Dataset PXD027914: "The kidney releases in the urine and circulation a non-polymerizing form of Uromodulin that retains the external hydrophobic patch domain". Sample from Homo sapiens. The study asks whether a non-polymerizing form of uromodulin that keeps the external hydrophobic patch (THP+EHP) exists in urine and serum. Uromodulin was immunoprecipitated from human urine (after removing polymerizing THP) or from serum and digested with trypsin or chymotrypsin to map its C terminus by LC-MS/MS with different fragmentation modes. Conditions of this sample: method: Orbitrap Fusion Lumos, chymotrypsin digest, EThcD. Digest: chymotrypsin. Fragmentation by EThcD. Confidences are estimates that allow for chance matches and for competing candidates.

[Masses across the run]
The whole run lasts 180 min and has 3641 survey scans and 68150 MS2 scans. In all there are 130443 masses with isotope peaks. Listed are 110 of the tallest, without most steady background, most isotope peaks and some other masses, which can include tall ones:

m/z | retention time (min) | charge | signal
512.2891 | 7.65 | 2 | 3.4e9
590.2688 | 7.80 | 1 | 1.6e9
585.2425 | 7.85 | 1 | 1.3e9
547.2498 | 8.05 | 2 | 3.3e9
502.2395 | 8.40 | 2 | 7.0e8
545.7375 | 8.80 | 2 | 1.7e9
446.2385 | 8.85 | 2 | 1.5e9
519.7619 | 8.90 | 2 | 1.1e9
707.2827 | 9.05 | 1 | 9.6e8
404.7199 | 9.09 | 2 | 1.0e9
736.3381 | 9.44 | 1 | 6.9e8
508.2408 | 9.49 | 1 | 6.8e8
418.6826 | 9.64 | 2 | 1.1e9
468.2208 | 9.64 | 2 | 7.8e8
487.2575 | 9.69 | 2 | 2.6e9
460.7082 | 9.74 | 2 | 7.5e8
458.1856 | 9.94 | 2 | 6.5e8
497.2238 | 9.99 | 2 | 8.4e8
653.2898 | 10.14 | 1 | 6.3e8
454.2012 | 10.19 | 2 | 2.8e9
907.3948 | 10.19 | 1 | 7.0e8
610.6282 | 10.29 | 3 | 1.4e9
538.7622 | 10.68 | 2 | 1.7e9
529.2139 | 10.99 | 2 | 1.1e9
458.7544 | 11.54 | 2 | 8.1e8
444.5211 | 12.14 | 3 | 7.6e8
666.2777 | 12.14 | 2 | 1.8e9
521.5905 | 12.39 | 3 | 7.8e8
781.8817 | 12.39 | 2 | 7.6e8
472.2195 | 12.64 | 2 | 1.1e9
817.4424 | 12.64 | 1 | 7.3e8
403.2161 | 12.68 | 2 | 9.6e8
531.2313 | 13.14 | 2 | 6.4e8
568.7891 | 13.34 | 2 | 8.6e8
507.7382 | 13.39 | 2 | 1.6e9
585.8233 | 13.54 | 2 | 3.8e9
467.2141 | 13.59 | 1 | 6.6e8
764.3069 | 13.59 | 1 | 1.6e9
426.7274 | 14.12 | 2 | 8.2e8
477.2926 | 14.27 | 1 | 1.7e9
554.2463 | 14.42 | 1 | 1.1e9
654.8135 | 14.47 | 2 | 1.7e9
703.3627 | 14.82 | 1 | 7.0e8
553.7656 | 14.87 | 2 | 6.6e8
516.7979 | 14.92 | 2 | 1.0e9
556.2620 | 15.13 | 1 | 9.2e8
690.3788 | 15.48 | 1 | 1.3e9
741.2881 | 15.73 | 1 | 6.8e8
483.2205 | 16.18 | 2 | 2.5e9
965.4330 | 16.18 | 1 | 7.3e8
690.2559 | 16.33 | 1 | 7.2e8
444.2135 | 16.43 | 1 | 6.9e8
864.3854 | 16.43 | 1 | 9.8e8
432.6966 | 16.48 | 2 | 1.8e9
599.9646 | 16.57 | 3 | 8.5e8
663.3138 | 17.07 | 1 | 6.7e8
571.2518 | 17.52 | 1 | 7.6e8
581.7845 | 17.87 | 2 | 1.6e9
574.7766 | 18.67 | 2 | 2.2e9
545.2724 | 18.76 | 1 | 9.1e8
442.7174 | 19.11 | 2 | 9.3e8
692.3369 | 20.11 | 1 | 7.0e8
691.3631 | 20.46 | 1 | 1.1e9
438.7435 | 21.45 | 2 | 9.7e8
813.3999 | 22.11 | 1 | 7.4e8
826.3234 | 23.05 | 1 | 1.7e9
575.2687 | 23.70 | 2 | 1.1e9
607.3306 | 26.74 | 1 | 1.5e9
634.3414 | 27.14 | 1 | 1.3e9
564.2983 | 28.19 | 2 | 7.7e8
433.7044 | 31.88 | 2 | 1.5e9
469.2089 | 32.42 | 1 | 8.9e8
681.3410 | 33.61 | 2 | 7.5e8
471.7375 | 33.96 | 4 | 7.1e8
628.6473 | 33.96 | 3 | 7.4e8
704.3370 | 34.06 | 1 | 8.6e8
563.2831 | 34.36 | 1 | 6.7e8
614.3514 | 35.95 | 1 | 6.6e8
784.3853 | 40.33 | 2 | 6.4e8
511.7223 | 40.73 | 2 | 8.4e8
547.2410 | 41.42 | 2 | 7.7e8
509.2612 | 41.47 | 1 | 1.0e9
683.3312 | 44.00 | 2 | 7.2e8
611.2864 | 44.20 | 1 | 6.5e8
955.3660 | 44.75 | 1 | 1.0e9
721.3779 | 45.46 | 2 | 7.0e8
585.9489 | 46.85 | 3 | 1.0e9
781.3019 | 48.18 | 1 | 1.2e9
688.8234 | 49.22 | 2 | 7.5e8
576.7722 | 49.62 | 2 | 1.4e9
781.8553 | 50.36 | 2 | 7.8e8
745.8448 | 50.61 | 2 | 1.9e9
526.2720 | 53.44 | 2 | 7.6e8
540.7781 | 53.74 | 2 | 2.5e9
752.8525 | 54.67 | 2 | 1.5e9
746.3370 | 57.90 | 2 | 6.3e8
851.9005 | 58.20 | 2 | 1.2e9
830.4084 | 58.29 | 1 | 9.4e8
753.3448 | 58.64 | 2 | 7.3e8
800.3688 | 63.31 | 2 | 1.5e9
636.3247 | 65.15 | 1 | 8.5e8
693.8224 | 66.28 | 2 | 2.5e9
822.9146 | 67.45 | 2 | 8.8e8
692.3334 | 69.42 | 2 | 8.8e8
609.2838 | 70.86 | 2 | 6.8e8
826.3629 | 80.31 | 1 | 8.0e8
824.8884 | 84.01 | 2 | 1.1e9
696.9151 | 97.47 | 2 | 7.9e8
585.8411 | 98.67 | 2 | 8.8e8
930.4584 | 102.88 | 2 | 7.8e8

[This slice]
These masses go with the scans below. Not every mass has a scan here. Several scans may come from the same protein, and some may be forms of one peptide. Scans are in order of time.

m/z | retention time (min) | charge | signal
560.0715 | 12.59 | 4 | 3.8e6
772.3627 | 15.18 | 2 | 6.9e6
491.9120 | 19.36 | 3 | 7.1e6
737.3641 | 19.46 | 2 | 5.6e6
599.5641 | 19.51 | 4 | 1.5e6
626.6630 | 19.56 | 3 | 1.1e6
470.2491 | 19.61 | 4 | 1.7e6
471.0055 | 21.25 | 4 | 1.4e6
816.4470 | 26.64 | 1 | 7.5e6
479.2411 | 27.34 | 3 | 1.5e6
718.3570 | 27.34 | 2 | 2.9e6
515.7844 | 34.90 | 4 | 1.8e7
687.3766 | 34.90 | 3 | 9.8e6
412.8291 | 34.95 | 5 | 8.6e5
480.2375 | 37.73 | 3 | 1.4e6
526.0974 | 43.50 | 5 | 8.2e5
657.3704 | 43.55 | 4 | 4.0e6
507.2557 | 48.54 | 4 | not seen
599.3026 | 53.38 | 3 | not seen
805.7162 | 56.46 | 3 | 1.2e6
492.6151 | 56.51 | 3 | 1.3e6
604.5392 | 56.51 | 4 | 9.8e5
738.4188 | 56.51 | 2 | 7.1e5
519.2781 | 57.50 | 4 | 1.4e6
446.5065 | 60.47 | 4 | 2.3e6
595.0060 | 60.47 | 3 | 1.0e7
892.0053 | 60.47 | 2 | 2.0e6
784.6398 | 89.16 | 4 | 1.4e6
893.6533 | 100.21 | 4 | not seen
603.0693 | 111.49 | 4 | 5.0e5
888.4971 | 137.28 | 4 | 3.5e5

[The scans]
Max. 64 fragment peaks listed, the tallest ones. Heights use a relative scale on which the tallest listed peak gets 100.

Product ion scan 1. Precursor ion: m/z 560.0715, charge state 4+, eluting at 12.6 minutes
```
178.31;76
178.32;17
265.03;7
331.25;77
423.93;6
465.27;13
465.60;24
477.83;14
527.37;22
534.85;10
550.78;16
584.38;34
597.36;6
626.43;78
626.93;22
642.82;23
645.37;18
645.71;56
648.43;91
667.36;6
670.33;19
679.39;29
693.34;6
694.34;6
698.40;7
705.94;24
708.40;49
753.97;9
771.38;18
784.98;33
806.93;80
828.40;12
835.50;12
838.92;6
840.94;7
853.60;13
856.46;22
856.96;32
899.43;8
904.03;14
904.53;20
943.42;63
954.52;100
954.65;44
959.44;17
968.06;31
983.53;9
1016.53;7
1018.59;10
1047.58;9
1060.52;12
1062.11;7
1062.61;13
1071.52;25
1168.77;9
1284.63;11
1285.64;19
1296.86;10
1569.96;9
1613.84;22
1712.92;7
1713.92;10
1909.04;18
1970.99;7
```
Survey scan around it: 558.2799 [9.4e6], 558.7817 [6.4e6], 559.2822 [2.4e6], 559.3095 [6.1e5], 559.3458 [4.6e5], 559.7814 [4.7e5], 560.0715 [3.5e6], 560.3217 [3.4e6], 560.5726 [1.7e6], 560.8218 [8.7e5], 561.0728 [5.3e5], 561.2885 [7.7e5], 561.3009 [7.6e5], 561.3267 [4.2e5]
Putative peptide: KKGVPVKVTNVKDGTTHQTSL (near certain)
Annotated peaks: 331.25 is c3, 477.83 is c9²⁺, 527.37 is c5, 534.85 is c10²⁺, 584.38 is c11²⁺, 626.43 is c6, 642.82 is z12²⁺, 645.71 is c18³⁺, 648.43 is c12²⁺, 670.33 is z6, 679.39 is c19³⁺, 693.34 is z13²⁺, 705.94 is c13²⁺, 708.40 is c20³⁺, 771.38 is z7, 784.98 is c15²⁺, 806.93 is z15²⁺, 828.40 is z8, 835.50 is c16²⁺, 853.60 is c8, 856.46 is z16²⁺, 856.96 is z16²⁺ 13C, 904.03 is c17²⁺, 904.53 is c17²⁺ 13C, 943.42 is z9, 954.52 is z18²⁺, 954.65 is c9, 959.44 is y9, 968.06 is c18²⁺, 1018.59 is c19²⁺, 1062.11 is c20²⁺, 1062.61 is c20²⁺ 13C, 1071.52 is z10, 1284.63 is z12, 1285.64 is z12+H, 1613.84 is z15+H, 1712.92 is z16+H, 1713.92 is z16+H 13C, 1909.04 is z18+H

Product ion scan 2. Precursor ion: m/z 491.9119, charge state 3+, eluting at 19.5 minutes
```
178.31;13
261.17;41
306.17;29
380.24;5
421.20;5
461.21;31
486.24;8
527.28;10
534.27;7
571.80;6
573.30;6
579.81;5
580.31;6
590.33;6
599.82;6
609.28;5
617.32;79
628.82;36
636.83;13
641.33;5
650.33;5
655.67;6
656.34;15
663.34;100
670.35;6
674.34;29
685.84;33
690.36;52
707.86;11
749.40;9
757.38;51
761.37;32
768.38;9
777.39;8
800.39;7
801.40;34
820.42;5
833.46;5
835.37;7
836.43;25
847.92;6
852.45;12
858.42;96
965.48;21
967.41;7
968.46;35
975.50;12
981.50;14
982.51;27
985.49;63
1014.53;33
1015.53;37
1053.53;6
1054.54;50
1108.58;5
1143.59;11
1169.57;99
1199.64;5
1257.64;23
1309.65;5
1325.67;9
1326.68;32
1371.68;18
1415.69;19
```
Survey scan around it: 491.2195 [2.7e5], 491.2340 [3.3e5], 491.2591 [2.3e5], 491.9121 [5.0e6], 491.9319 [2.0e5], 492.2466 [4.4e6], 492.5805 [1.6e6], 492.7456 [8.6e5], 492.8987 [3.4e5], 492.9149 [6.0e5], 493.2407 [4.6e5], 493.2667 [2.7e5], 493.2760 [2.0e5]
Putative peptide: SNNQRPSGVPDRF (near certain)
Annotated peaks: 306.17 is z2, 421.20 is z3, 461.21 is c4, 486.24 is parent-NH3³⁺, 534.27 is y4, 571.80 is z10²⁺, 579.81 is y10²⁺, 580.31 is y10²⁺ 13C, 617.32 is c5, 628.82 is z11²⁺, 636.83 is y11²⁺, 663.34 is c12²⁺, 674.34 is z6, 685.84 is z12²⁺, 690.36 is y6, 761.37 is z7, 777.39 is y7, 800.39 is c7-H, 801.40 is c7, 858.42 is c8, 1014.53 is z9, 1015.53 is z9+H, 1053.53 is c10-H, 1054.54 is c10, 1143.59 is z10+H, 1169.57 is c11, 1257.64 is z11+H, 1325.67 is c12, 1371.68 is z12+H

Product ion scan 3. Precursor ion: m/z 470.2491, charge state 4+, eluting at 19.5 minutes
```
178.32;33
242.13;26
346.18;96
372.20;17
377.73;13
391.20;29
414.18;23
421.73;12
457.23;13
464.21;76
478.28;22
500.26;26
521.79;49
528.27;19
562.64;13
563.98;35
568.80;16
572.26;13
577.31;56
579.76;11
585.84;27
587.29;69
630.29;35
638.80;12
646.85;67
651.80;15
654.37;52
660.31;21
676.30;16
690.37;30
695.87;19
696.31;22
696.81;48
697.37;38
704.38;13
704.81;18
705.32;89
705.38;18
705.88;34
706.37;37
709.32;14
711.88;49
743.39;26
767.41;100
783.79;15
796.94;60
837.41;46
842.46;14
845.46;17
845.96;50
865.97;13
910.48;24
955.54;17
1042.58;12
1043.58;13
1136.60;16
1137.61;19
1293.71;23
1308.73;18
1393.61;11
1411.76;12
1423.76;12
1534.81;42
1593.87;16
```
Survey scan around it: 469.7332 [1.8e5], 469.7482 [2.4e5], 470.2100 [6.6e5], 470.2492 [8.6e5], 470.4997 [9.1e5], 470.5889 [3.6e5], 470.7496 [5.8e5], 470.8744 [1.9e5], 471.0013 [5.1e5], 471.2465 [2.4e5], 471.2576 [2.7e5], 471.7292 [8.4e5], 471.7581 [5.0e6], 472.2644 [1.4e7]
Putative peptide: DGRGPSRVISKHDLGHF (near certain)
Annotated peaks: 346.18 is c3, 372.20 is c7²⁺, 421.73 is c8²⁺, 457.23 is z4, 478.28 is c9²⁺, 500.26 is c5, 521.79 is c10²⁺, 563.98 is z15³⁺, 568.80 is z10²⁺, 572.26 is z5, 577.31 is c16³⁺, 585.84 is c11²⁺, 587.29 is c6, 646.85 is z11²⁺, 654.37 is c12²⁺, 690.37 is z12²⁺, 709.32 is z6, 711.88 is c13²⁺, 743.39 is c7, 767.41 is z14²⁺, 796.94 is c15²⁺, 837.41 is z7, 842.46 is c8, 845.46 is z15²⁺, 955.54 is c9, 1042.58 is c10, 1043.58 is c10 13C, 1136.60 is z10, 1137.61 is z10+H, 1293.71 is z11+H, 1534.81 is z14+H

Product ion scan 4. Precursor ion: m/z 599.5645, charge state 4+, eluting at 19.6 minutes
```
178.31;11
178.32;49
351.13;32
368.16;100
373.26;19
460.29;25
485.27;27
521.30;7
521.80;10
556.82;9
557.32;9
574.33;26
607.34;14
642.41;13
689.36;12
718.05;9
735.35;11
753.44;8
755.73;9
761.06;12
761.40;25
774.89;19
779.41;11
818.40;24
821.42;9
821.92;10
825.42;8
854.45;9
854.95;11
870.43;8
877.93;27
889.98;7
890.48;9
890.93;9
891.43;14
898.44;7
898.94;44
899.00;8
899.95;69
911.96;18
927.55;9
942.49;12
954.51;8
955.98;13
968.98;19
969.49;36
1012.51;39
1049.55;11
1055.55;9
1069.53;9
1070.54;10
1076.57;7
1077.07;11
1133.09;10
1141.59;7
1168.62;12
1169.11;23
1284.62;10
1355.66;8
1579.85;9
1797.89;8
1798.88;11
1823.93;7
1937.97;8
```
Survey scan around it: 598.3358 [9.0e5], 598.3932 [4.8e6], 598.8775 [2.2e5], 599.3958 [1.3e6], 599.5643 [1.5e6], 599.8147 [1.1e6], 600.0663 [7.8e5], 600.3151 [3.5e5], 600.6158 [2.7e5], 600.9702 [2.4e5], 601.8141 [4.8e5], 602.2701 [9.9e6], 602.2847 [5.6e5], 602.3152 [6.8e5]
Putative peptide: KLNSNDEDIHTANERRLKEL (near certain)
Annotated peaks: 373.26 is c3, 460.29 is c4, 521.30 is z8²⁺, 556.82 is z9²⁺, 557.32 is z9²⁺ 13C, 574.33 is c5, 607.34 is z10²⁺, 642.41 is z5, 689.36 is c6, 718.05 is c18³⁺, 735.35 is c13²⁺, 761.06 is c19³⁺, 761.40 is c19³⁺ 13C, 818.40 is c7, 854.45 is z14²⁺, 854.95 is z14²⁺ 13C, 877.93 is c15²⁺, 911.96 is z15²⁺, 927.55 is z7, 955.98 is c16²⁺, 968.98 is z16²⁺, 969.49 is z16²⁺ 13C, 1012.51 is c17²⁺, 1069.53 is z18²⁺, 1076.57 is c18²⁺, 1077.07 is c18²⁺ 13C, 1284.62 is c11, 1355.66 is c12, 1579.85 is z13+H, 1823.93 is z15+H, 1937.97 is z16+H

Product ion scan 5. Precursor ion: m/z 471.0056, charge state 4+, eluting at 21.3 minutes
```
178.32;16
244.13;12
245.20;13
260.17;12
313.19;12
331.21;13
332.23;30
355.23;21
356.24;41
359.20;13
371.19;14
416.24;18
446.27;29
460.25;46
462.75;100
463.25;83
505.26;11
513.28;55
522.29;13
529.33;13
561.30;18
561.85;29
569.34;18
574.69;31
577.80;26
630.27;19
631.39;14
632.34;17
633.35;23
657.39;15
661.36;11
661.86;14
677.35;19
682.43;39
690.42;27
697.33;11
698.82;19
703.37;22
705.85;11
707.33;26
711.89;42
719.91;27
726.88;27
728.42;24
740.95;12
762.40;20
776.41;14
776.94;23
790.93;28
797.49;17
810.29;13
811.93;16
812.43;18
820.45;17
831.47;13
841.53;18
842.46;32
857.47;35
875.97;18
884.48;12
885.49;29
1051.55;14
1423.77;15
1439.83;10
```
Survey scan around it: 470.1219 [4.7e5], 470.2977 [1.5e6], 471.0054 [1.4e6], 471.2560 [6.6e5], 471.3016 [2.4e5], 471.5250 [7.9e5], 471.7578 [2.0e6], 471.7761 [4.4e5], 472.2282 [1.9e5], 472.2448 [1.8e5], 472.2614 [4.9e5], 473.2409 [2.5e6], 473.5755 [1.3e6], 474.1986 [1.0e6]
Putative peptide: NKAETAAKHGEAQVKIW (near certain)
Annotated peaks: 244.13 is int TAA, 260.17 is c2, 331.21 is c3, 416.24 is c8²⁺, 446.27 is y3, 460.25 is c4, 513.28 is c10²⁺, 529.33 is z4, 561.30 is c5, 577.80 is c11²⁺, 632.34 is c6, 657.39 is z5, 661.36 is z12²⁺, 661.86 is z12²⁺ 13C, 677.35 is c13²⁺, 703.37 is c7, 711.89 is z13²⁺, 726.88 is c14²⁺, 728.42 is z6, 776.41 is z14²⁺, 790.93 is c15²⁺, 811.93 is z15²⁺, 812.43 is z15²⁺ 13C, 831.47 is c8, 857.47 is z7, 875.97 is z16²⁺, 1051.55 is z9, 1423.77 is z13+H

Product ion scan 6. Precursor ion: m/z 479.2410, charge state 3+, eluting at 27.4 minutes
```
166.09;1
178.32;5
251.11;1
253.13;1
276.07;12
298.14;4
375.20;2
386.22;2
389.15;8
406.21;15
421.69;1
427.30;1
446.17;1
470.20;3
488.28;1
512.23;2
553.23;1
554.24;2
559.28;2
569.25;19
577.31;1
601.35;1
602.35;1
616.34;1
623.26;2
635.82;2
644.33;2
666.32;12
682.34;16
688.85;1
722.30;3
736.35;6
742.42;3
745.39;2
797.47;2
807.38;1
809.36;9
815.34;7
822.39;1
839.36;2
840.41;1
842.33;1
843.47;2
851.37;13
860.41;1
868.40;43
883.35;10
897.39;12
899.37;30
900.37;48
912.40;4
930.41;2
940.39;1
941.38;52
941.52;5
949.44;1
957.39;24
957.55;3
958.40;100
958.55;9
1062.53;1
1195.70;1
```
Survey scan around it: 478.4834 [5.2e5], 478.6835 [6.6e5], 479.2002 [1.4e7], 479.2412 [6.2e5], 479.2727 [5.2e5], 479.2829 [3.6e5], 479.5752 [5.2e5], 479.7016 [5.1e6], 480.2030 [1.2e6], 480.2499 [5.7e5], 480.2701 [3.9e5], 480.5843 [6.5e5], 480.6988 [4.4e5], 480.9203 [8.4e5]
Putative peptide: NKDLQEDKEAVF (very likely)
Annotated peaks: 166.09 is y1, 375.20 is c3, 488.28 is c4, 559.28 is c9²⁺, 577.31 is z5, 616.34 is c5, 635.82 is b11²⁺, 644.33 is c11²⁺, 745.39 is c6, 822.39 is z7+H, 860.41 is c7, 949.44 is z8, 1062.53 is z9

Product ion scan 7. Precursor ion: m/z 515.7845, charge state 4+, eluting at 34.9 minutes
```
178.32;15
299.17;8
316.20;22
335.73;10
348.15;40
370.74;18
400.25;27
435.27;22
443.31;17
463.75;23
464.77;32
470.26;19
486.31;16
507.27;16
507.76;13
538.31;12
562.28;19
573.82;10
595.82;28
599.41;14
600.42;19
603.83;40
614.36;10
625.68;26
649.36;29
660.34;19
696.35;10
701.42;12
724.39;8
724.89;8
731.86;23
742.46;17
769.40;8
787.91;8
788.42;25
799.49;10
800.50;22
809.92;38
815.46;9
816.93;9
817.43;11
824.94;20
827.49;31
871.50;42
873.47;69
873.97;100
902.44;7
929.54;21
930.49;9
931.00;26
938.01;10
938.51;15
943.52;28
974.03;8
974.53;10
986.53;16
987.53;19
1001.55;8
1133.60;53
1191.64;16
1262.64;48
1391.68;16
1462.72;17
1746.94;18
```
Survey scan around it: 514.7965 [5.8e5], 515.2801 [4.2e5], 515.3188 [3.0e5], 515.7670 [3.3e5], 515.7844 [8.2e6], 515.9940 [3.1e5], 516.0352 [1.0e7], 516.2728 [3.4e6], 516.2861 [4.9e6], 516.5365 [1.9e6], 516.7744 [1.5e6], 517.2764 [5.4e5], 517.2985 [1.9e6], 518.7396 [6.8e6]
Putative peptide: LANIGQKEDFEEARKKAL (near certain)
Annotated peaks: 299.17 is b3, 316.20 is c3, 335.73 is z6²⁺, 400.25 is z7²⁺, 443.31 is z4, 464.77 is z8²⁺, 486.31 is c5, 538.31 is z9²⁺, 595.82 is z10²⁺, 599.41 is z5, 600.42 is z5+H, 603.83 is y10²⁺, 614.36 is c6, 625.68 is c16³⁺, 649.36 is c17³⁺, 660.34 is z11²⁺, 696.35 is c12²⁺, 724.39 is z12²⁺, 724.89 is z12²⁺ 13C, 731.86 is c13²⁺, 742.46 is c7, 787.91 is y13-NH3²⁺, 788.42 is z13²⁺, 799.49 is z7, 800.50 is z7+H, 809.92 is c14²⁺, 816.93 is z14²⁺, 817.43 is z14²⁺ 13C, 824.94 is y14²⁺, 871.50 is c8, 873.47 is z15²⁺, 873.97 is c15²⁺, 929.54 is z8+H, 930.49 is z16²⁺, 938.01 is c16²⁺, 938.51 is c16²⁺ 13C, 986.53 is c9, 987.53 is c9 13C, 1133.60 is c10, 1191.64 is z10+H, 1262.64 is c11, 1391.68 is c12, 1462.72 is c13, 1746.94 is z15+H

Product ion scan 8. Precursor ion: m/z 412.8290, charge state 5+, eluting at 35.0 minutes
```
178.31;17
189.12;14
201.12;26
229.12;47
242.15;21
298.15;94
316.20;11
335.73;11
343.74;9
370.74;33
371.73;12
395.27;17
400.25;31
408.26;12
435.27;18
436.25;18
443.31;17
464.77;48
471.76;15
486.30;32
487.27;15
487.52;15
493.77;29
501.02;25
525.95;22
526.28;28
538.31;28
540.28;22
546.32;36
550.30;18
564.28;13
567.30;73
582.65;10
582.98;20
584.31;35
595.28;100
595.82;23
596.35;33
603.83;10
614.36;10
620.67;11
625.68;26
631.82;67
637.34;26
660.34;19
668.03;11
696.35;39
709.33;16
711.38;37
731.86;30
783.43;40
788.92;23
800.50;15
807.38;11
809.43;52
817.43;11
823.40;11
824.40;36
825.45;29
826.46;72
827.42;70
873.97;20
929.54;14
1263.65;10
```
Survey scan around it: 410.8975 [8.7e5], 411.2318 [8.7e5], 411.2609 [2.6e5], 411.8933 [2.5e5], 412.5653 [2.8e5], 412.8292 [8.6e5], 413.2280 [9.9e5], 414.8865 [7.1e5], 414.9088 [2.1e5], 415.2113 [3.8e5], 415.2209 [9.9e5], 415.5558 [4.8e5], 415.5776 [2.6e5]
The same neutral mass as scan 7, at another charge and at about the same time. The peaks in common include that scan's y10²⁺, z4, z6²⁺, z7²⁺, z8²⁺, z9²⁺, z10²⁺ and z11²⁺.
Putative peptide: LANIGQKEDFEEARKKAL (near certain)
Annotated peaks: 316.20 is c3, 335.73 is z6²⁺, 343.74 is y6²⁺, 371.73 is c7²⁺, 400.25 is z7²⁺, 408.26 is y7²⁺, 436.25 is c8²⁺, 443.31 is z4, 464.77 is z8²⁺, 486.30 is c5, 493.77 is c9²⁺, 525.95 is z13³⁺, 526.28 is z13³⁺ 13C, 538.31 is z9²⁺, 540.28 is c14³⁺, 546.32 is y9²⁺, 550.30 is y14³⁺, 567.30 is c10²⁺, 582.65 is z15³⁺, 582.98 is c15³⁺, 595.82 is z10²⁺, 603.83 is y10²⁺, 614.36 is c6, 620.67 is z16³⁺, 625.68 is c16³⁺, 631.82 is c11²⁺, 660.34 is z11²⁺, 696.35 is c12²⁺, 731.86 is c13²⁺, 800.50 is z7+H, 873.97 is c15²⁺, 929.54 is z8+H

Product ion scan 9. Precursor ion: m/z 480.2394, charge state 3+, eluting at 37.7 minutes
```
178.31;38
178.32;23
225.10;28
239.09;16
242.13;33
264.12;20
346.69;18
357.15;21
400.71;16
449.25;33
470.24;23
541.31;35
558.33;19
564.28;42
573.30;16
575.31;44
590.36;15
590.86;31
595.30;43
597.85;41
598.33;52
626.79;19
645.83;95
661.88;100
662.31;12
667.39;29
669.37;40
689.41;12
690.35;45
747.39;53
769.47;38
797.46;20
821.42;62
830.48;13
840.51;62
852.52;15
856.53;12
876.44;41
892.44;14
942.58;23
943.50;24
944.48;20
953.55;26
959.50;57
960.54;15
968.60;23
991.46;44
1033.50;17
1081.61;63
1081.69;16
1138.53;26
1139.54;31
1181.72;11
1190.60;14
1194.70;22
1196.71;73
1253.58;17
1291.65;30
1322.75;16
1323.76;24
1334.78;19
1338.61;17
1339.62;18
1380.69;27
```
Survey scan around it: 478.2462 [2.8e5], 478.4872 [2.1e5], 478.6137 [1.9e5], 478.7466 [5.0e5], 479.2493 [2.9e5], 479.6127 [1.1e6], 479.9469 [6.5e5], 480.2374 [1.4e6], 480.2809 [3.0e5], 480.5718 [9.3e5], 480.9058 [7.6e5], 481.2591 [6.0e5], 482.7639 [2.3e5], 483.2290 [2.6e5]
Putative peptide: VANFDEKDPRTF (near certain)
Annotated peaks: 449.25 is c4, 470.24 is int DPRT, 564.28 is c5, 595.30 is c10²⁺, 626.79 is z10²⁺, 645.83 is c11²⁺, 662.31 is z11²⁺, 747.39 is z6, 821.42 is c7, 876.44 is z7, 991.46 is z8, 1033.50 is c9, 1138.53 is z9, 1139.54 is z9+H, 1253.58 is z10+H

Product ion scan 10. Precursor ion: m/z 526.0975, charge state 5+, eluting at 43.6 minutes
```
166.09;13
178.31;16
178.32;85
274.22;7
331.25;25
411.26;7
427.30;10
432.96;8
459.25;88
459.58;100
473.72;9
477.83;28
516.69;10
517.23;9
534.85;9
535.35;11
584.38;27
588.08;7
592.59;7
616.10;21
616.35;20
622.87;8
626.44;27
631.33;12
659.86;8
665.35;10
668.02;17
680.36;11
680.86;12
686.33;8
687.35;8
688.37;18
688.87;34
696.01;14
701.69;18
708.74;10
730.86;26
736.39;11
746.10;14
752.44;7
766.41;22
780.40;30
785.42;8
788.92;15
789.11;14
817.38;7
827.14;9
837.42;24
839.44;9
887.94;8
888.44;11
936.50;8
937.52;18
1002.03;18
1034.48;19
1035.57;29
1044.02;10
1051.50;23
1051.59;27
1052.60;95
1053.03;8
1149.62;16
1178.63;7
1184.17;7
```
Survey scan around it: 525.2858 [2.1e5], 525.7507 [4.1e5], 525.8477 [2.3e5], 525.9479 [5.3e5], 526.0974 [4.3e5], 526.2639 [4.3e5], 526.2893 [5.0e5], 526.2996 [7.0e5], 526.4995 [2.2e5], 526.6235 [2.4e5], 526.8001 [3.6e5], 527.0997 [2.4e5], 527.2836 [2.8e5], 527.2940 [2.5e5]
Against scan 1, the neutral mass is about 389.19 Da heavier. Shared peaks include scan 1's c3, c6, c9²⁺, c10²⁺ and c11²⁺. Shifted by that mass, divided by the ion's charge: that scan's z12²⁺ to 837.42 (z15²⁺ here), z13²⁺ to 887.94 (z16²⁺ here).
Putative peptide: KKGVPVKVTNVKDGTTHQTSLELF (very likely)
Annotated peaks: 166.09 is y1, 274.22 is c2, 331.25 is c3, 427.30 is c8²⁺, 477.83 is c9²⁺, 534.85 is c10²⁺, 535.35 is c10²⁺ 13C, 584.38 is c11²⁺, 626.44 is c6, 668.02 is z18³⁺, 730.86 is z13²⁺, 746.10 is c21³⁺, 766.41 is z21³⁺, 780.40 is z14²⁺, 785.42 is z22³⁺, 789.11 is c22³⁺, 837.42 is z15²⁺, 887.94 is z16²⁺, 888.44 is z16²⁺ 13C

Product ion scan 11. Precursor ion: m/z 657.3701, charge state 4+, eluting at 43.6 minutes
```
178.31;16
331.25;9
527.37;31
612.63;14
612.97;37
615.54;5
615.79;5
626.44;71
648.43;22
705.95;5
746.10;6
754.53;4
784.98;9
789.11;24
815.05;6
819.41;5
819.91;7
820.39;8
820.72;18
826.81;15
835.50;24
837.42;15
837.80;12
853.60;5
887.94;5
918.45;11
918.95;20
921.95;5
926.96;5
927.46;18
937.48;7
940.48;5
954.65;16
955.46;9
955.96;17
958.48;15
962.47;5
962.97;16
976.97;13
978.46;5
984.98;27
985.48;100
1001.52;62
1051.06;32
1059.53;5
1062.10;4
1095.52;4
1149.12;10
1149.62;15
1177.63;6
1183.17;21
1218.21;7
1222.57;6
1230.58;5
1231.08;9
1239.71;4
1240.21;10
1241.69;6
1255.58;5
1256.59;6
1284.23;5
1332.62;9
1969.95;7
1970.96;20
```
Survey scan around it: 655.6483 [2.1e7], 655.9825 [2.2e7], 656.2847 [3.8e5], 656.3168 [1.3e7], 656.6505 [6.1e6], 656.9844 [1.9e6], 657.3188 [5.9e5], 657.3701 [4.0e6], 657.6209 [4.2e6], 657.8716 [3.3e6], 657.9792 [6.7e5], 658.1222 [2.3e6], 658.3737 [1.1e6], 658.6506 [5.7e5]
Same neutral mass as scan 10, in a different charge state and at about the same time. Recurring here: scan 10's c3, c6, c21³⁺, c22³⁺, z15²⁺ and z16²⁺.
Putative peptide: KKGVPVKVTNVKDGTTHQTSLELF (near certain)
Annotated peaks: 331.25 is c3, 527.37 is c5, 626.44 is c6, 648.43 is c12²⁺, 705.95 is c13²⁺, 746.10 is c21³⁺, 754.53 is c7, 784.98 is c15²⁺, 789.11 is c22³⁺, 826.81 is c23³⁺, 835.50 is c16²⁺, 837.42 is z15²⁺, 853.60 is c8, 887.94 is z16²⁺, 937.48 is z17²⁺, 954.65 is c9, 958.48 is z8, 1001.52 is z18²⁺, 1051.06 is z19²⁺, 1059.53 is z9, 1062.10 is c20²⁺, 1149.12 is z21²⁺, 1149.62 is z21²⁺ 13C, 1177.63 is z22²⁺, 1183.17 is c22²⁺, 1239.71 is c23²⁺, 1240.21 is c23²⁺ 13C, 1332.62 is z12

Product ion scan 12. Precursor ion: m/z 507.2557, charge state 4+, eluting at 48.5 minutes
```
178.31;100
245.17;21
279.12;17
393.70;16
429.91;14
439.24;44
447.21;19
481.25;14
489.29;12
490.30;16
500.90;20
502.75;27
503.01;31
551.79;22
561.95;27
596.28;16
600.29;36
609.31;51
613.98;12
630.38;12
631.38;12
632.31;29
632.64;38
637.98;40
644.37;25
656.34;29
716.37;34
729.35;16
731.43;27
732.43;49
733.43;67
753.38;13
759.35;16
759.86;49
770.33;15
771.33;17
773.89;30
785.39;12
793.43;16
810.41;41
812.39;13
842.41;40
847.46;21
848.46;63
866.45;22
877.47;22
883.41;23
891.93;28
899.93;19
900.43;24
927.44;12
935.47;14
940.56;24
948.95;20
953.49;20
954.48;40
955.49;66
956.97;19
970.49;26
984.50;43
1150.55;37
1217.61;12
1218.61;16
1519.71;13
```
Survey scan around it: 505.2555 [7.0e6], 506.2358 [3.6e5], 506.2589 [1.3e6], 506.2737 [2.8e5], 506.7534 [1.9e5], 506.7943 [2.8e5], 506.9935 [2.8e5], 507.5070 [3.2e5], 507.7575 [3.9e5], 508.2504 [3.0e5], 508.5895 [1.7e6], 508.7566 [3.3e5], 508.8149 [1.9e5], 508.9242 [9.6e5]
Putative peptide: RAVPHPDSQPDTIDHDLL (near certain)
Annotated peaks: 245.17 is c2, 439.24 is c8²⁺, 481.25 is z4, 502.75 is parent-H2O⁴⁺, 503.01 is parent-H2O⁴⁺ 13C, 551.79 is c10²⁺, 561.95 is c15³⁺, 596.28 is z5, 600.29 is y16³⁺, 609.31 is c11²⁺, 632.31 is b17³⁺, 632.64 is b17³⁺ 13C, 637.98 is c17³⁺, 716.37 is c13²⁺, 773.89 is c14²⁺, 810.41 is z7, 842.41 is c15²⁺, 877.47 is c8, 891.93 is z16²⁺, 899.93 is y16²⁺, 900.43 is y16²⁺ 13C, 927.44 is z17²⁺, 970.49 is b9-H2O, 1150.55 is z10, 1217.61 is c11, 1218.61 is c11 13C

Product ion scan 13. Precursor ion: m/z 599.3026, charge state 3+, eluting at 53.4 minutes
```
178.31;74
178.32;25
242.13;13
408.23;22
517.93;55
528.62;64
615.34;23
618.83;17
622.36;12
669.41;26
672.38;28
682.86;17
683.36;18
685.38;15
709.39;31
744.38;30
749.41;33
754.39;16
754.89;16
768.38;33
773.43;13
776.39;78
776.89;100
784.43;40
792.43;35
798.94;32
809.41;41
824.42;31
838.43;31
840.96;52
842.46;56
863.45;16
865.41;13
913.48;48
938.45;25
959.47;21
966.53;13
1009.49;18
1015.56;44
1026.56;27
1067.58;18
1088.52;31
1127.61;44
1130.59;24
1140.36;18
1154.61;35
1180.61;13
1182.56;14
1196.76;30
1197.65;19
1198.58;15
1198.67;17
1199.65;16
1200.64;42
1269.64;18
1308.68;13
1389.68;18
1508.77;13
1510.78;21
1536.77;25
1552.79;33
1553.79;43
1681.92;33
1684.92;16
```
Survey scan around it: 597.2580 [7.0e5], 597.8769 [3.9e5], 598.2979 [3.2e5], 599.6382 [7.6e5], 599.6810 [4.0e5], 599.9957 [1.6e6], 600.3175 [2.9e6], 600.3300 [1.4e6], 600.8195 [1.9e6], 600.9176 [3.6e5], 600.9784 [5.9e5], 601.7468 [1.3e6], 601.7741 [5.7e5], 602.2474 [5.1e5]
Putative peptide: KFDTISEKTSDQIHF (near certain)
Annotated peaks: 408.23 is c3, 622.36 is c5, 709.39 is c6, 824.42 is c14²⁺, 838.43 is c7, 959.47 is z8, 966.53 is c8, 1067.58 is c9, 1088.52 is z9, 1154.61 is c10, 1269.64 is c11, 1389.68 is z12, 1510.78 is c13

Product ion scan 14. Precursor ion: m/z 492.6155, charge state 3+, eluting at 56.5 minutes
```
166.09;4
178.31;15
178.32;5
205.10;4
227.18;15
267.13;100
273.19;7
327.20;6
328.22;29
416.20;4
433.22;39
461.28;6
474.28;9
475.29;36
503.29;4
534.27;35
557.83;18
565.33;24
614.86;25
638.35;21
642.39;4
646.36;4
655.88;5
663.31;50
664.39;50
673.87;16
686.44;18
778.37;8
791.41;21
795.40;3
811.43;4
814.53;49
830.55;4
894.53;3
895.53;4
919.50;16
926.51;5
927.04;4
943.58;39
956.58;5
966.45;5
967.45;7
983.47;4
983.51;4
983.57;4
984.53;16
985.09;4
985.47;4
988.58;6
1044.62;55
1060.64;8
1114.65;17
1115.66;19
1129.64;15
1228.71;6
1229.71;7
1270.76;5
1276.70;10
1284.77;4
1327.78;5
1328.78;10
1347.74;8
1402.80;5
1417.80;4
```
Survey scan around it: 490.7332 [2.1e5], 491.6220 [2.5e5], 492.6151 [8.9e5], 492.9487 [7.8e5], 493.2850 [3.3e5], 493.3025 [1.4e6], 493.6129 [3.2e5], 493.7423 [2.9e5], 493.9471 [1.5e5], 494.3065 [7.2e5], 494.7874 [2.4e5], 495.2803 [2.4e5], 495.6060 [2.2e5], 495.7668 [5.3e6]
Putative peptide: IAAC(+57.02)TEKKIPVVF (near certain)
Annotated peaks: 166.09 is y1, 273.19 is c3, 416.20 is b4, 433.22 is c4, 461.28 is y4, 534.27 is c5, 565.33 is c10²⁺, 614.86 is c11²⁺, 638.35 is z11²⁺, 646.36 is y11²⁺, 655.88 is b12²⁺, 663.31 is c6, 664.39 is c12²⁺, 673.87 is z12²⁺, 686.44 is z6, 791.41 is c7, 814.53 is z7, 830.55 is y7, 919.50 is c8, 943.58 is z8, 1044.62 is z9, 1060.64 is y9, 1129.64 is c10, 1228.71 is c11, 1229.71 is c11 13C, 1276.70 is z11+H, 1327.78 is c12, 1347.74 is z12+H

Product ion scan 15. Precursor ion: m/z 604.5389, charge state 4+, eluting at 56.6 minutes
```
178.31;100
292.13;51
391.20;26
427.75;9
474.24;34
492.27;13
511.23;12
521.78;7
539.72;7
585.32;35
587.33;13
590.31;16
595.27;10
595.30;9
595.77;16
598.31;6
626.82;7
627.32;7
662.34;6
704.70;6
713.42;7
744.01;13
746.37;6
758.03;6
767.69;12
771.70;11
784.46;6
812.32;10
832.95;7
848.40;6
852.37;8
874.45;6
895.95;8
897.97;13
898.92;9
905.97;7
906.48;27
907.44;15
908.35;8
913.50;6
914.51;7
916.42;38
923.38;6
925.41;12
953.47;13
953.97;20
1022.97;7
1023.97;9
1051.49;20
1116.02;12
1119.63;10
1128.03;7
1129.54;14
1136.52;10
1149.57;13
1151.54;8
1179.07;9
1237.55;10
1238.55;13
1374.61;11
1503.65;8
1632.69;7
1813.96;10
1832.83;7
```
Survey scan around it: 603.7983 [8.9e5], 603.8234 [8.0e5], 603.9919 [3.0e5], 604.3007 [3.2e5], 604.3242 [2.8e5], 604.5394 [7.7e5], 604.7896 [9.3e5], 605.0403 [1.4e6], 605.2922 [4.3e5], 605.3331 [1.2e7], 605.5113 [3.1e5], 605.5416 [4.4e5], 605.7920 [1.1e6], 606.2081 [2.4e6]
Putative peptide: SGWYDADLSPAGHEEAKRGGQAL (near certain)
Annotated peaks: 511.23 is c4, 521.78 is z10²⁺, 585.32 is z6, 590.31 is z11²⁺, 598.31 is y11²⁺, 626.82 is y12²⁺, 627.32 is y12²⁺ 13C, 662.34 is y13²⁺, 713.42 is z7, 744.01 is c21³⁺, 746.37 is z15²⁺, 767.69 is c22³⁺, 784.46 is z8, 812.32 is c7, 852.37 is c16²⁺, 895.95 is z18²⁺, 913.50 is z9, 914.51 is z9+H, 916.42 is c17²⁺, 925.41 is c8, 953.47 is z19²⁺, 953.97 is z19²⁺ 13C, 1022.97 is c19²⁺, 1051.49 is c20²⁺, 1128.03 is z21²⁺, 1237.55 is c12, 1238.55 is c12 13C, 1374.61 is c13, 1503.65 is c14, 1632.69 is c15

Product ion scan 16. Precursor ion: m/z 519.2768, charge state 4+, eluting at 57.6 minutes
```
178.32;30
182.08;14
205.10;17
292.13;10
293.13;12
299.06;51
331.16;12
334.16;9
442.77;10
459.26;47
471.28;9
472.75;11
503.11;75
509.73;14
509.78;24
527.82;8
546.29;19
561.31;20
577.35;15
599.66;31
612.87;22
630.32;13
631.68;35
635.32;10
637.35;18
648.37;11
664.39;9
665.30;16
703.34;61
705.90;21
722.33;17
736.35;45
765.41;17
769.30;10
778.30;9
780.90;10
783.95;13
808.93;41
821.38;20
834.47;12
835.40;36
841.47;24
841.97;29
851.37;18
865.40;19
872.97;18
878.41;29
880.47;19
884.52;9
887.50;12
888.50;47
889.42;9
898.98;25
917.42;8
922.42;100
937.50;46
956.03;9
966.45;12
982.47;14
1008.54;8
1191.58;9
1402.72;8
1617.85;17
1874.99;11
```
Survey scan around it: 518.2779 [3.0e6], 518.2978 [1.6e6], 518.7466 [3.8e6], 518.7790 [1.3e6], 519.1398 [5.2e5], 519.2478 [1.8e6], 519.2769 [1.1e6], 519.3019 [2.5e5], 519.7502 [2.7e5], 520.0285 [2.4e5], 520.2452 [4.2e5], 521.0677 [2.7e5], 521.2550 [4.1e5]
Putative peptide: SPEKSKLPGIVAEGRDDLY (near certain)
Annotated peaks: 182.08 is y1, 331.16 is c3, 442.77 is c8²⁺, 459.26 is c4, 471.28 is c9²⁺, 527.82 is c10²⁺, 546.29 is c5, 561.31 is c16³⁺, 577.35 is c11²⁺, 599.66 is c17³⁺, 612.87 is c12²⁺, 631.68 is b18³⁺, 637.35 is c18³⁺, 665.30 is z5, 705.90 is c14²⁺, 722.33 is z6, 765.41 is z14²⁺, 783.95 is c15²⁺, 808.93 is z15²⁺, 841.47 is c16²⁺, 841.97 is c16²⁺ 13C, 851.37 is z7, 872.97 is z16²⁺, 884.52 is c8, 898.98 is c17²⁺, 937.50 is z17²⁺, 1191.58 is z11, 1402.72 is z13+H, 1617.85 is z15+H, 1874.99 is b18-H2O

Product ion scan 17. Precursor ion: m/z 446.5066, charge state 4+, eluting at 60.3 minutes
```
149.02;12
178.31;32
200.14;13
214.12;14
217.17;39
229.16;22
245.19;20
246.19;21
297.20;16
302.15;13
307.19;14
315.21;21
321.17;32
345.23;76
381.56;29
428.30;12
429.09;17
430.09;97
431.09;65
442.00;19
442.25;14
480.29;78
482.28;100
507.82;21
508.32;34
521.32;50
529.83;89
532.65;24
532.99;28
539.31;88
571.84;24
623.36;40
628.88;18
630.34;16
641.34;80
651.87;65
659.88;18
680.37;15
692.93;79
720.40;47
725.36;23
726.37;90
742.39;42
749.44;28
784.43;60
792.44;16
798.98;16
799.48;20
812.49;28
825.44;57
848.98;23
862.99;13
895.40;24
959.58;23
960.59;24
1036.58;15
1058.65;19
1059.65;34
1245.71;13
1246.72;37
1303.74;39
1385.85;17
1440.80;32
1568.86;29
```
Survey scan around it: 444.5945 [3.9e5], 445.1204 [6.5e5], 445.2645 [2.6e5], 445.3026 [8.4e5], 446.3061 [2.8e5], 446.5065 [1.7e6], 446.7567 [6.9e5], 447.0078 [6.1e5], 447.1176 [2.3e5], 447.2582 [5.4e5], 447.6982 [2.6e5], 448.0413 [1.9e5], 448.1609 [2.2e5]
Putative peptide: AKQHGIPIPVTPKNPW (near certain)
Annotated peaks: 200.14 is b2, 217.17 is c2, 302.15 is y2, 321.17 is y5²⁺, 345.23 is c3, 381.56 is b11³⁺, 442.00 is parent-H2O⁴⁺, 442.25 is parent-NH3⁴⁺, 480.29 is c9²⁺, 482.28 is c4, 521.32 is b10²⁺, 529.83 is c10²⁺, 532.65 is c15³⁺, 532.99 is c15³⁺ 13C, 539.31 is c5, 571.84 is b11²⁺, 623.36 is z11²⁺, 628.88 is c12²⁺, 641.34 is y5, 651.87 is z12²⁺, 659.88 is y12²⁺, 692.93 is c13²⁺, 720.40 is z13²⁺, 725.36 is y6-NH3, 726.37 is z6, 742.39 is y6, 749.44 is c7, 784.43 is z14²⁺, 792.44 is y14²⁺, 825.44 is z7, 959.58 is c9, 960.59 is c9 13C, 1036.58 is z9+H, 1058.65 is c10, 1245.71 is z11, 1246.72 is z11+H, 1303.74 is z12+H, 1440.80 is z13+H, 1568.86 is z14+H

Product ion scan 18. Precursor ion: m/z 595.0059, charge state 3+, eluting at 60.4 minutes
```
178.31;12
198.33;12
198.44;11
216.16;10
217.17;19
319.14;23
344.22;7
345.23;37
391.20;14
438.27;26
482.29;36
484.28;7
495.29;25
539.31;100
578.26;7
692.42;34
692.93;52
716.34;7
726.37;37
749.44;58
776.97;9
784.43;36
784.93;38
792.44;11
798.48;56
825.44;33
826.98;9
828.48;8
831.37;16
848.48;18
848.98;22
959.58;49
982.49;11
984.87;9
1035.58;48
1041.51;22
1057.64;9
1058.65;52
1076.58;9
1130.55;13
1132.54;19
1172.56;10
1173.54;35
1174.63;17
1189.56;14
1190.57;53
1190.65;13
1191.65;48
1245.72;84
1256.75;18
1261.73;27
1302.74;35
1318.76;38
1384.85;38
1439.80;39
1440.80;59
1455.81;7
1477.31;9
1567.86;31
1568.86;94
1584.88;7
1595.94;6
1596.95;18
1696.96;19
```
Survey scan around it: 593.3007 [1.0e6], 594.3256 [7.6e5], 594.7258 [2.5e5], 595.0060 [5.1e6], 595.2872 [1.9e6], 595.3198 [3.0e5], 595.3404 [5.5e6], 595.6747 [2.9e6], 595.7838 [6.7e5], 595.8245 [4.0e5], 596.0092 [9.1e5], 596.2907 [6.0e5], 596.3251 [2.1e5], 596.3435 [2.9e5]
The same neutral mass as scan 17, in a different charge state and at about the same time. The peaks in common include scan 17's c9, c10, c13²⁺, y14²⁺, z6, z7, z11 and z14²⁺.
Putative peptide: AKQHGIPIPVTPKNPW (near certain)
Annotated peaks: 216.16 is c2-H, 217.17 is c2, 344.22 is c3-H, 345.23 is c3, 482.29 is c4, 539.31 is c5, 692.93 is c13²⁺, 726.37 is z6, 749.44 is c7, 784.43 is z14²⁺, 784.93 is z14²⁺ 13C, 792.44 is y14²⁺, 798.48 is c15²⁺, 825.44 is z7, 828.48 is b8-NH3, 848.48 is z15²⁺, 848.98 is z15²⁺ 13C, 959.58 is c9, 1035.58 is z9, 1057.64 is c10-H, 1058.65 is c10, 1245.72 is z11, 1256.75 is c12, 1261.73 is y11, 1302.74 is z12, 1318.76 is y12, 1384.85 is c13, 1439.80 is z13, 1440.80 is z13+H, 1455.81 is y13, 1567.86 is z14, 1568.86 is z14+H, 1595.94 is c15, 1696.96 is z15+H

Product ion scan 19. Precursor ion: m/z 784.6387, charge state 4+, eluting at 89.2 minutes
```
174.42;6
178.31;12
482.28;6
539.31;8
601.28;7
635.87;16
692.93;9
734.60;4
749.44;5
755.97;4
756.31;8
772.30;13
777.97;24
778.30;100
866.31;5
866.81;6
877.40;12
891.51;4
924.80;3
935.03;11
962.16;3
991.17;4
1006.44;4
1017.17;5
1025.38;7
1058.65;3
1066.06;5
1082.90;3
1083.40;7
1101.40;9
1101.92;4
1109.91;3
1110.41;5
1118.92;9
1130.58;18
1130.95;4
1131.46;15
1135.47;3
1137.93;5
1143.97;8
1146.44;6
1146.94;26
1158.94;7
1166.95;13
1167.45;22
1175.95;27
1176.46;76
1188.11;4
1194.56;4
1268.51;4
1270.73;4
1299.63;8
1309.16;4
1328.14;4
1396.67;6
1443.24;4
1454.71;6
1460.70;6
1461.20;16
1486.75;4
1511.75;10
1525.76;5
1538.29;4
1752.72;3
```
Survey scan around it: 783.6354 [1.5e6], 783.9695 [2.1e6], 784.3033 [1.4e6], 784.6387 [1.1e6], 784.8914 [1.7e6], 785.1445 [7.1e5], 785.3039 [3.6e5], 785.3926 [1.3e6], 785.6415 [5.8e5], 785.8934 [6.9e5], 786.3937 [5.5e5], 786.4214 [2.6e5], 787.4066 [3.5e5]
Against scan 17, this peptide measures about 1352.53 Da heavier. The peaks in common include scan 17's c4, c5, c7, c10 and c13²⁺. Shifted by that mass, divided by the ion's charge: that scan's z11²⁺ to 1299.63 (z22²⁺ here), z12²⁺ to 1328.14 (z23²⁺ here), z13²⁺ to 1396.67 (z24²⁺ here), z14²⁺ to 1460.70 (z25²⁺ here).
Putative peptide: AKQHGIPIPVTPKNPWSM(+15.99)DENLM(+15.99)HISY (near certain)
Annotated peaks: 482.28 is c4, 539.31 is c5, 692.93 is c13²⁺, 749.44 is c7, 877.40 is z7, 891.51 is c16²⁺, 935.03 is c17²⁺, 962.16 is c25³⁺, 991.17 is c26³⁺, 1006.44 is z8, 1058.65 is c10, 1066.06 is c19²⁺, 1130.58 is c20²⁺, 1194.56 is z20²⁺, 1268.51 is z10, 1299.63 is z22²⁺, 1309.16 is b23²⁺, 1328.14 is z23²⁺, 1396.67 is z24²⁺, 1460.70 is z25²⁺, 1461.20 is z25²⁺ 13C, 1752.72 is z14

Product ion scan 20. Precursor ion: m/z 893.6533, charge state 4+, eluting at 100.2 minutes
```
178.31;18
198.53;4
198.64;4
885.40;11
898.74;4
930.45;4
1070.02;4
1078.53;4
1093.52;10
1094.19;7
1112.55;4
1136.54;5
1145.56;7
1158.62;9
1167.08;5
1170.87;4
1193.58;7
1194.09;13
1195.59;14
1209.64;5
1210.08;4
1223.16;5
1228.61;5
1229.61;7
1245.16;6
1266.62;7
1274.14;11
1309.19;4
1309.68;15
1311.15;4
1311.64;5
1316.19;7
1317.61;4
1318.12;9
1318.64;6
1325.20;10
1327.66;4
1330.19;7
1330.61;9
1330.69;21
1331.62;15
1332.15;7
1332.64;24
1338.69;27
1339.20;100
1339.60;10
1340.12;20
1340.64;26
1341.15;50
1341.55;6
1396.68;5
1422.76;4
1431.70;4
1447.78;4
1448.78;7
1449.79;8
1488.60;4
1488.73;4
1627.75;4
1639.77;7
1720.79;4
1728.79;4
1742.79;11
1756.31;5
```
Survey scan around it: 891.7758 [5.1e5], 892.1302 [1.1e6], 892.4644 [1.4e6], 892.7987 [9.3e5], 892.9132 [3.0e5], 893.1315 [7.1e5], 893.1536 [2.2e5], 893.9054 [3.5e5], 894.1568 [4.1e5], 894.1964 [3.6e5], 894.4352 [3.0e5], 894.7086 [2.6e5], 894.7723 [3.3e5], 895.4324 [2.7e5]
Putative peptide: no reliable match

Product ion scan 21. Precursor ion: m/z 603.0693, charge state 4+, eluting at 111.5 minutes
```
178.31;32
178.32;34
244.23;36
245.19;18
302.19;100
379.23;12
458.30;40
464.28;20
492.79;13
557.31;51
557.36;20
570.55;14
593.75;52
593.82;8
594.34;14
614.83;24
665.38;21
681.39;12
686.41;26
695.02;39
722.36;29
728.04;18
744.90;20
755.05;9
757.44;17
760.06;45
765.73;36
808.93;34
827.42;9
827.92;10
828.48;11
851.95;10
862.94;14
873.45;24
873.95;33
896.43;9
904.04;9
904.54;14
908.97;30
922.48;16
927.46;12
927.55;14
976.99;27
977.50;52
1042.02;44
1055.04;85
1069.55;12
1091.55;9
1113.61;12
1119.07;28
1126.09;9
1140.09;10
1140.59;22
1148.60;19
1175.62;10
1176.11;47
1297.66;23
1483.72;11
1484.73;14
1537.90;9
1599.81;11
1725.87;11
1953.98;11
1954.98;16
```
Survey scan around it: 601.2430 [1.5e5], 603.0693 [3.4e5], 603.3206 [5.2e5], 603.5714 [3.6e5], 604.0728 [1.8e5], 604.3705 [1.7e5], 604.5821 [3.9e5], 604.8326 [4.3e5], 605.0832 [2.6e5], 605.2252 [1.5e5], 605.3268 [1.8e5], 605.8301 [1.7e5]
Putative peptide: RQRVEAAVGEDLFQEAHEVIL (near certain)
Annotated peaks: 245.19 is y2, 302.19 is c2, 379.23 is c6²⁺, 458.30 is c3, 464.28 is c8²⁺, 492.79 is c9²⁺, 557.31 is c10²⁺, 557.36 is c4, 594.34 is z5, 614.83 is c11²⁺, 665.38 is z6, 681.39 is y6, 686.41 is c5, 695.02 is c18³⁺, 722.36 is b19³⁺, 728.04 is c19³⁺, 744.90 is c13²⁺, 757.44 is c6, 760.06 is b20³⁺, 765.73 is c20³⁺, 808.93 is c14²⁺, 827.42 is z15²⁺, 827.92 is z15²⁺ 13C, 828.48 is c7, 862.94 is z16²⁺, 873.45 is c15²⁺, 873.95 is c15²⁺ 13C, 908.97 is c16²⁺, 922.48 is z8, 927.46 is z17²⁺, 927.55 is c8, 976.99 is z18²⁺, 977.50 is c17²⁺, 1042.02 is c18²⁺, 1055.04 is z19²⁺, 1069.55 is z9, 1091.55 is c19²⁺, 1113.61 is c10, 1119.07 is z20²⁺, 1297.66 is z11, 1483.72 is z13, 1484.73 is z13+H, 1599.81 is b14, 1725.87 is z16+H, 1953.98 is c17, 1954.98 is c17 13C

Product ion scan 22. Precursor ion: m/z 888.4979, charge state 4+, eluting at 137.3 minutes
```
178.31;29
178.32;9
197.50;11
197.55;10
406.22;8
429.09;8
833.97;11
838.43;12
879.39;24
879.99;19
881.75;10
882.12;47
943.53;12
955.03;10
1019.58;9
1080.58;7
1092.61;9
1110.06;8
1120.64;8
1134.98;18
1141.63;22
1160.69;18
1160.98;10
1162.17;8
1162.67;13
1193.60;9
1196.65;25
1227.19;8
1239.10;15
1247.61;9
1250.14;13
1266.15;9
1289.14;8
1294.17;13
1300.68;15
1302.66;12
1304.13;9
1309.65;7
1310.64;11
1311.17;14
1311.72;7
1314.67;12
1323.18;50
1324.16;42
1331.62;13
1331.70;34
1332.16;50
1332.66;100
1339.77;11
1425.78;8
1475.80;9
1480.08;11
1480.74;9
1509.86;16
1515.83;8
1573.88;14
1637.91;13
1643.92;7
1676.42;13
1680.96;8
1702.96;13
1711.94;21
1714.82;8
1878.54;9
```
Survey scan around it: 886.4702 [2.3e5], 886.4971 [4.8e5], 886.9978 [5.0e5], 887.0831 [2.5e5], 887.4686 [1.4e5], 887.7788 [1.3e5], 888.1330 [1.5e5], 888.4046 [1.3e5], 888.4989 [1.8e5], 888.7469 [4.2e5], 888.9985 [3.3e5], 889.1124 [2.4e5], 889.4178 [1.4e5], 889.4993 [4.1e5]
Putative peptide: IAIVSTTVETKEPEKEIRPALELLEPIEQKF (very likely)
Annotated peaks: 406.22 is z3, 833.97 is z14²⁺, 943.53 is c17²⁺, 955.03 is z16²⁺, 1134.98 is c30³⁺, 1160.69 is c11, 1162.17 is c21²⁺, 1162.67 is c21²⁺ 13C, 1196.65 is z20²⁺, 1339.77 is c24²⁺, 1475.80 is z25²⁺, 1515.83 is c14, 1573.88 is c28²⁺, 1637.91 is c29²⁺, 1643.92 is c15

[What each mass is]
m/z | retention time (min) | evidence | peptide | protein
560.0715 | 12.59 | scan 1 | KKGVPVKVTNVKDGTTHQTSL | ASS1
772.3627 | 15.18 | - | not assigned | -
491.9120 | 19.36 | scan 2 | SNNQRPSGVPDRF | IGLV1-44 (or a close relative)
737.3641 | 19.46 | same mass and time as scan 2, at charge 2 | SNNQRPSGVPDRF | IGLV1-44 (or a close relative)
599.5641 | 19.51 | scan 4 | KLNSNDEDIHTANERRLKEL | ASL
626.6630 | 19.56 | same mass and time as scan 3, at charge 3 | DGRGPSRVISKHDLGHF | BLVRB
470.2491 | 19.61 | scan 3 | DGRGPSRVISKHDLGHF | BLVRB
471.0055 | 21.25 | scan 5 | NKAETAAKHGEAQVKIW | PGAM1 (or a close relative)
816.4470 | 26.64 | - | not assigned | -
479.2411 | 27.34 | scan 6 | NKDLQEDKEAVF | ASL
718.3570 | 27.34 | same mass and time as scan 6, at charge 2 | NKDLQEDKEAVF | ASL
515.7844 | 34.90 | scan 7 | LANIGQKEDFEEARKKAL | ASS1
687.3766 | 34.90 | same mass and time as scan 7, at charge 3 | LANIGQKEDFEEARKKAL | ASS1
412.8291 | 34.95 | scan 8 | LANIGQKEDFEEARKKAL | ASS1
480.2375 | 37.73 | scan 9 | VANFDEKDPRTF | GDI2
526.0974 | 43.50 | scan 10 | KKGVPVKVTNVKDGTTHQTSLELF | ASS1
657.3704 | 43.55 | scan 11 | KKGVPVKVTNVKDGTTHQTSLELF | ASS1
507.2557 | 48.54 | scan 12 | RAVPHPDSQPDTIDHDLL | CFD
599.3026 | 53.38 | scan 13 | KFDTISEKTSDQIHF | SERPINC1
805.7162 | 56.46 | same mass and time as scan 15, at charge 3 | SGWYDADLSPAGHEEAKRGGQAL | PGAM1
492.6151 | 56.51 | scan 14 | IAAC(+57.02)TEKKIPVVF | ESD
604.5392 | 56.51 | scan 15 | SGWYDADLSPAGHEEAKRGGQAL | PGAM1
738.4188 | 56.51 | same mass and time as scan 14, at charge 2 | IAAC(+57.02)TEKKIPVVF | ESD
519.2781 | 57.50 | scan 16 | SPEKSKLPGIVAEGRDDLY | SERPINC1
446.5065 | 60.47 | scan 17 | AKQHGIPIPVTPKNPW | ASS1
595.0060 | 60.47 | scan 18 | AKQHGIPIPVTPKNPW | ASS1
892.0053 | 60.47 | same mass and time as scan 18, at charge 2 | AKQHGIPIPVTPKNPW | ASS1
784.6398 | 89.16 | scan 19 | AKQHGIPIPVTPKNPWSM(+15.99)DENLM(+15.99)HISY | ASS1
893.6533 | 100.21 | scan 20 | not assigned | -
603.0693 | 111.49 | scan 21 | RQRVEAAVGEDLFQEAHEVIL | GSTT1
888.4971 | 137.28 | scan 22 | IAIVSTTVETKEPEKEIRPALELLEPIEQKF | GDI2

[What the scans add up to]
- Scans 1, 7, 8, 10, 11, 17, 18 and 19: 5 peptides of Argininosuccinate synthase (ASS1, P00966). These scans cover residues 35-52, 164-190 and 228-251 of its 412 residues.
- Scans 4 and 6: 2 peptides of Argininosuccinate lyase (ASL, P04424). These scans cover residues 80-99 and 322-333 of its 464 residues.
- Scans 5 and 15: 2 peptides of Phosphoglycerate mutase 1 (PGAM1, P18669). These scans cover residues 23-45 and 99-115 of its 254 residues. 1 of the peptides could also come from a close relative.
- Scans 9 and 22: 2 peptides of Rab GDP dissociation inhibitor beta (GDI2, P50395). These scans cover residues 147-158 and 350-380 of its 445 residues.
- Scans 13 and 16: 2 peptides of Antithrombin-III (SERPINC1, P01008). These scans cover residues 139-153 and 377-395 of its 464 residues.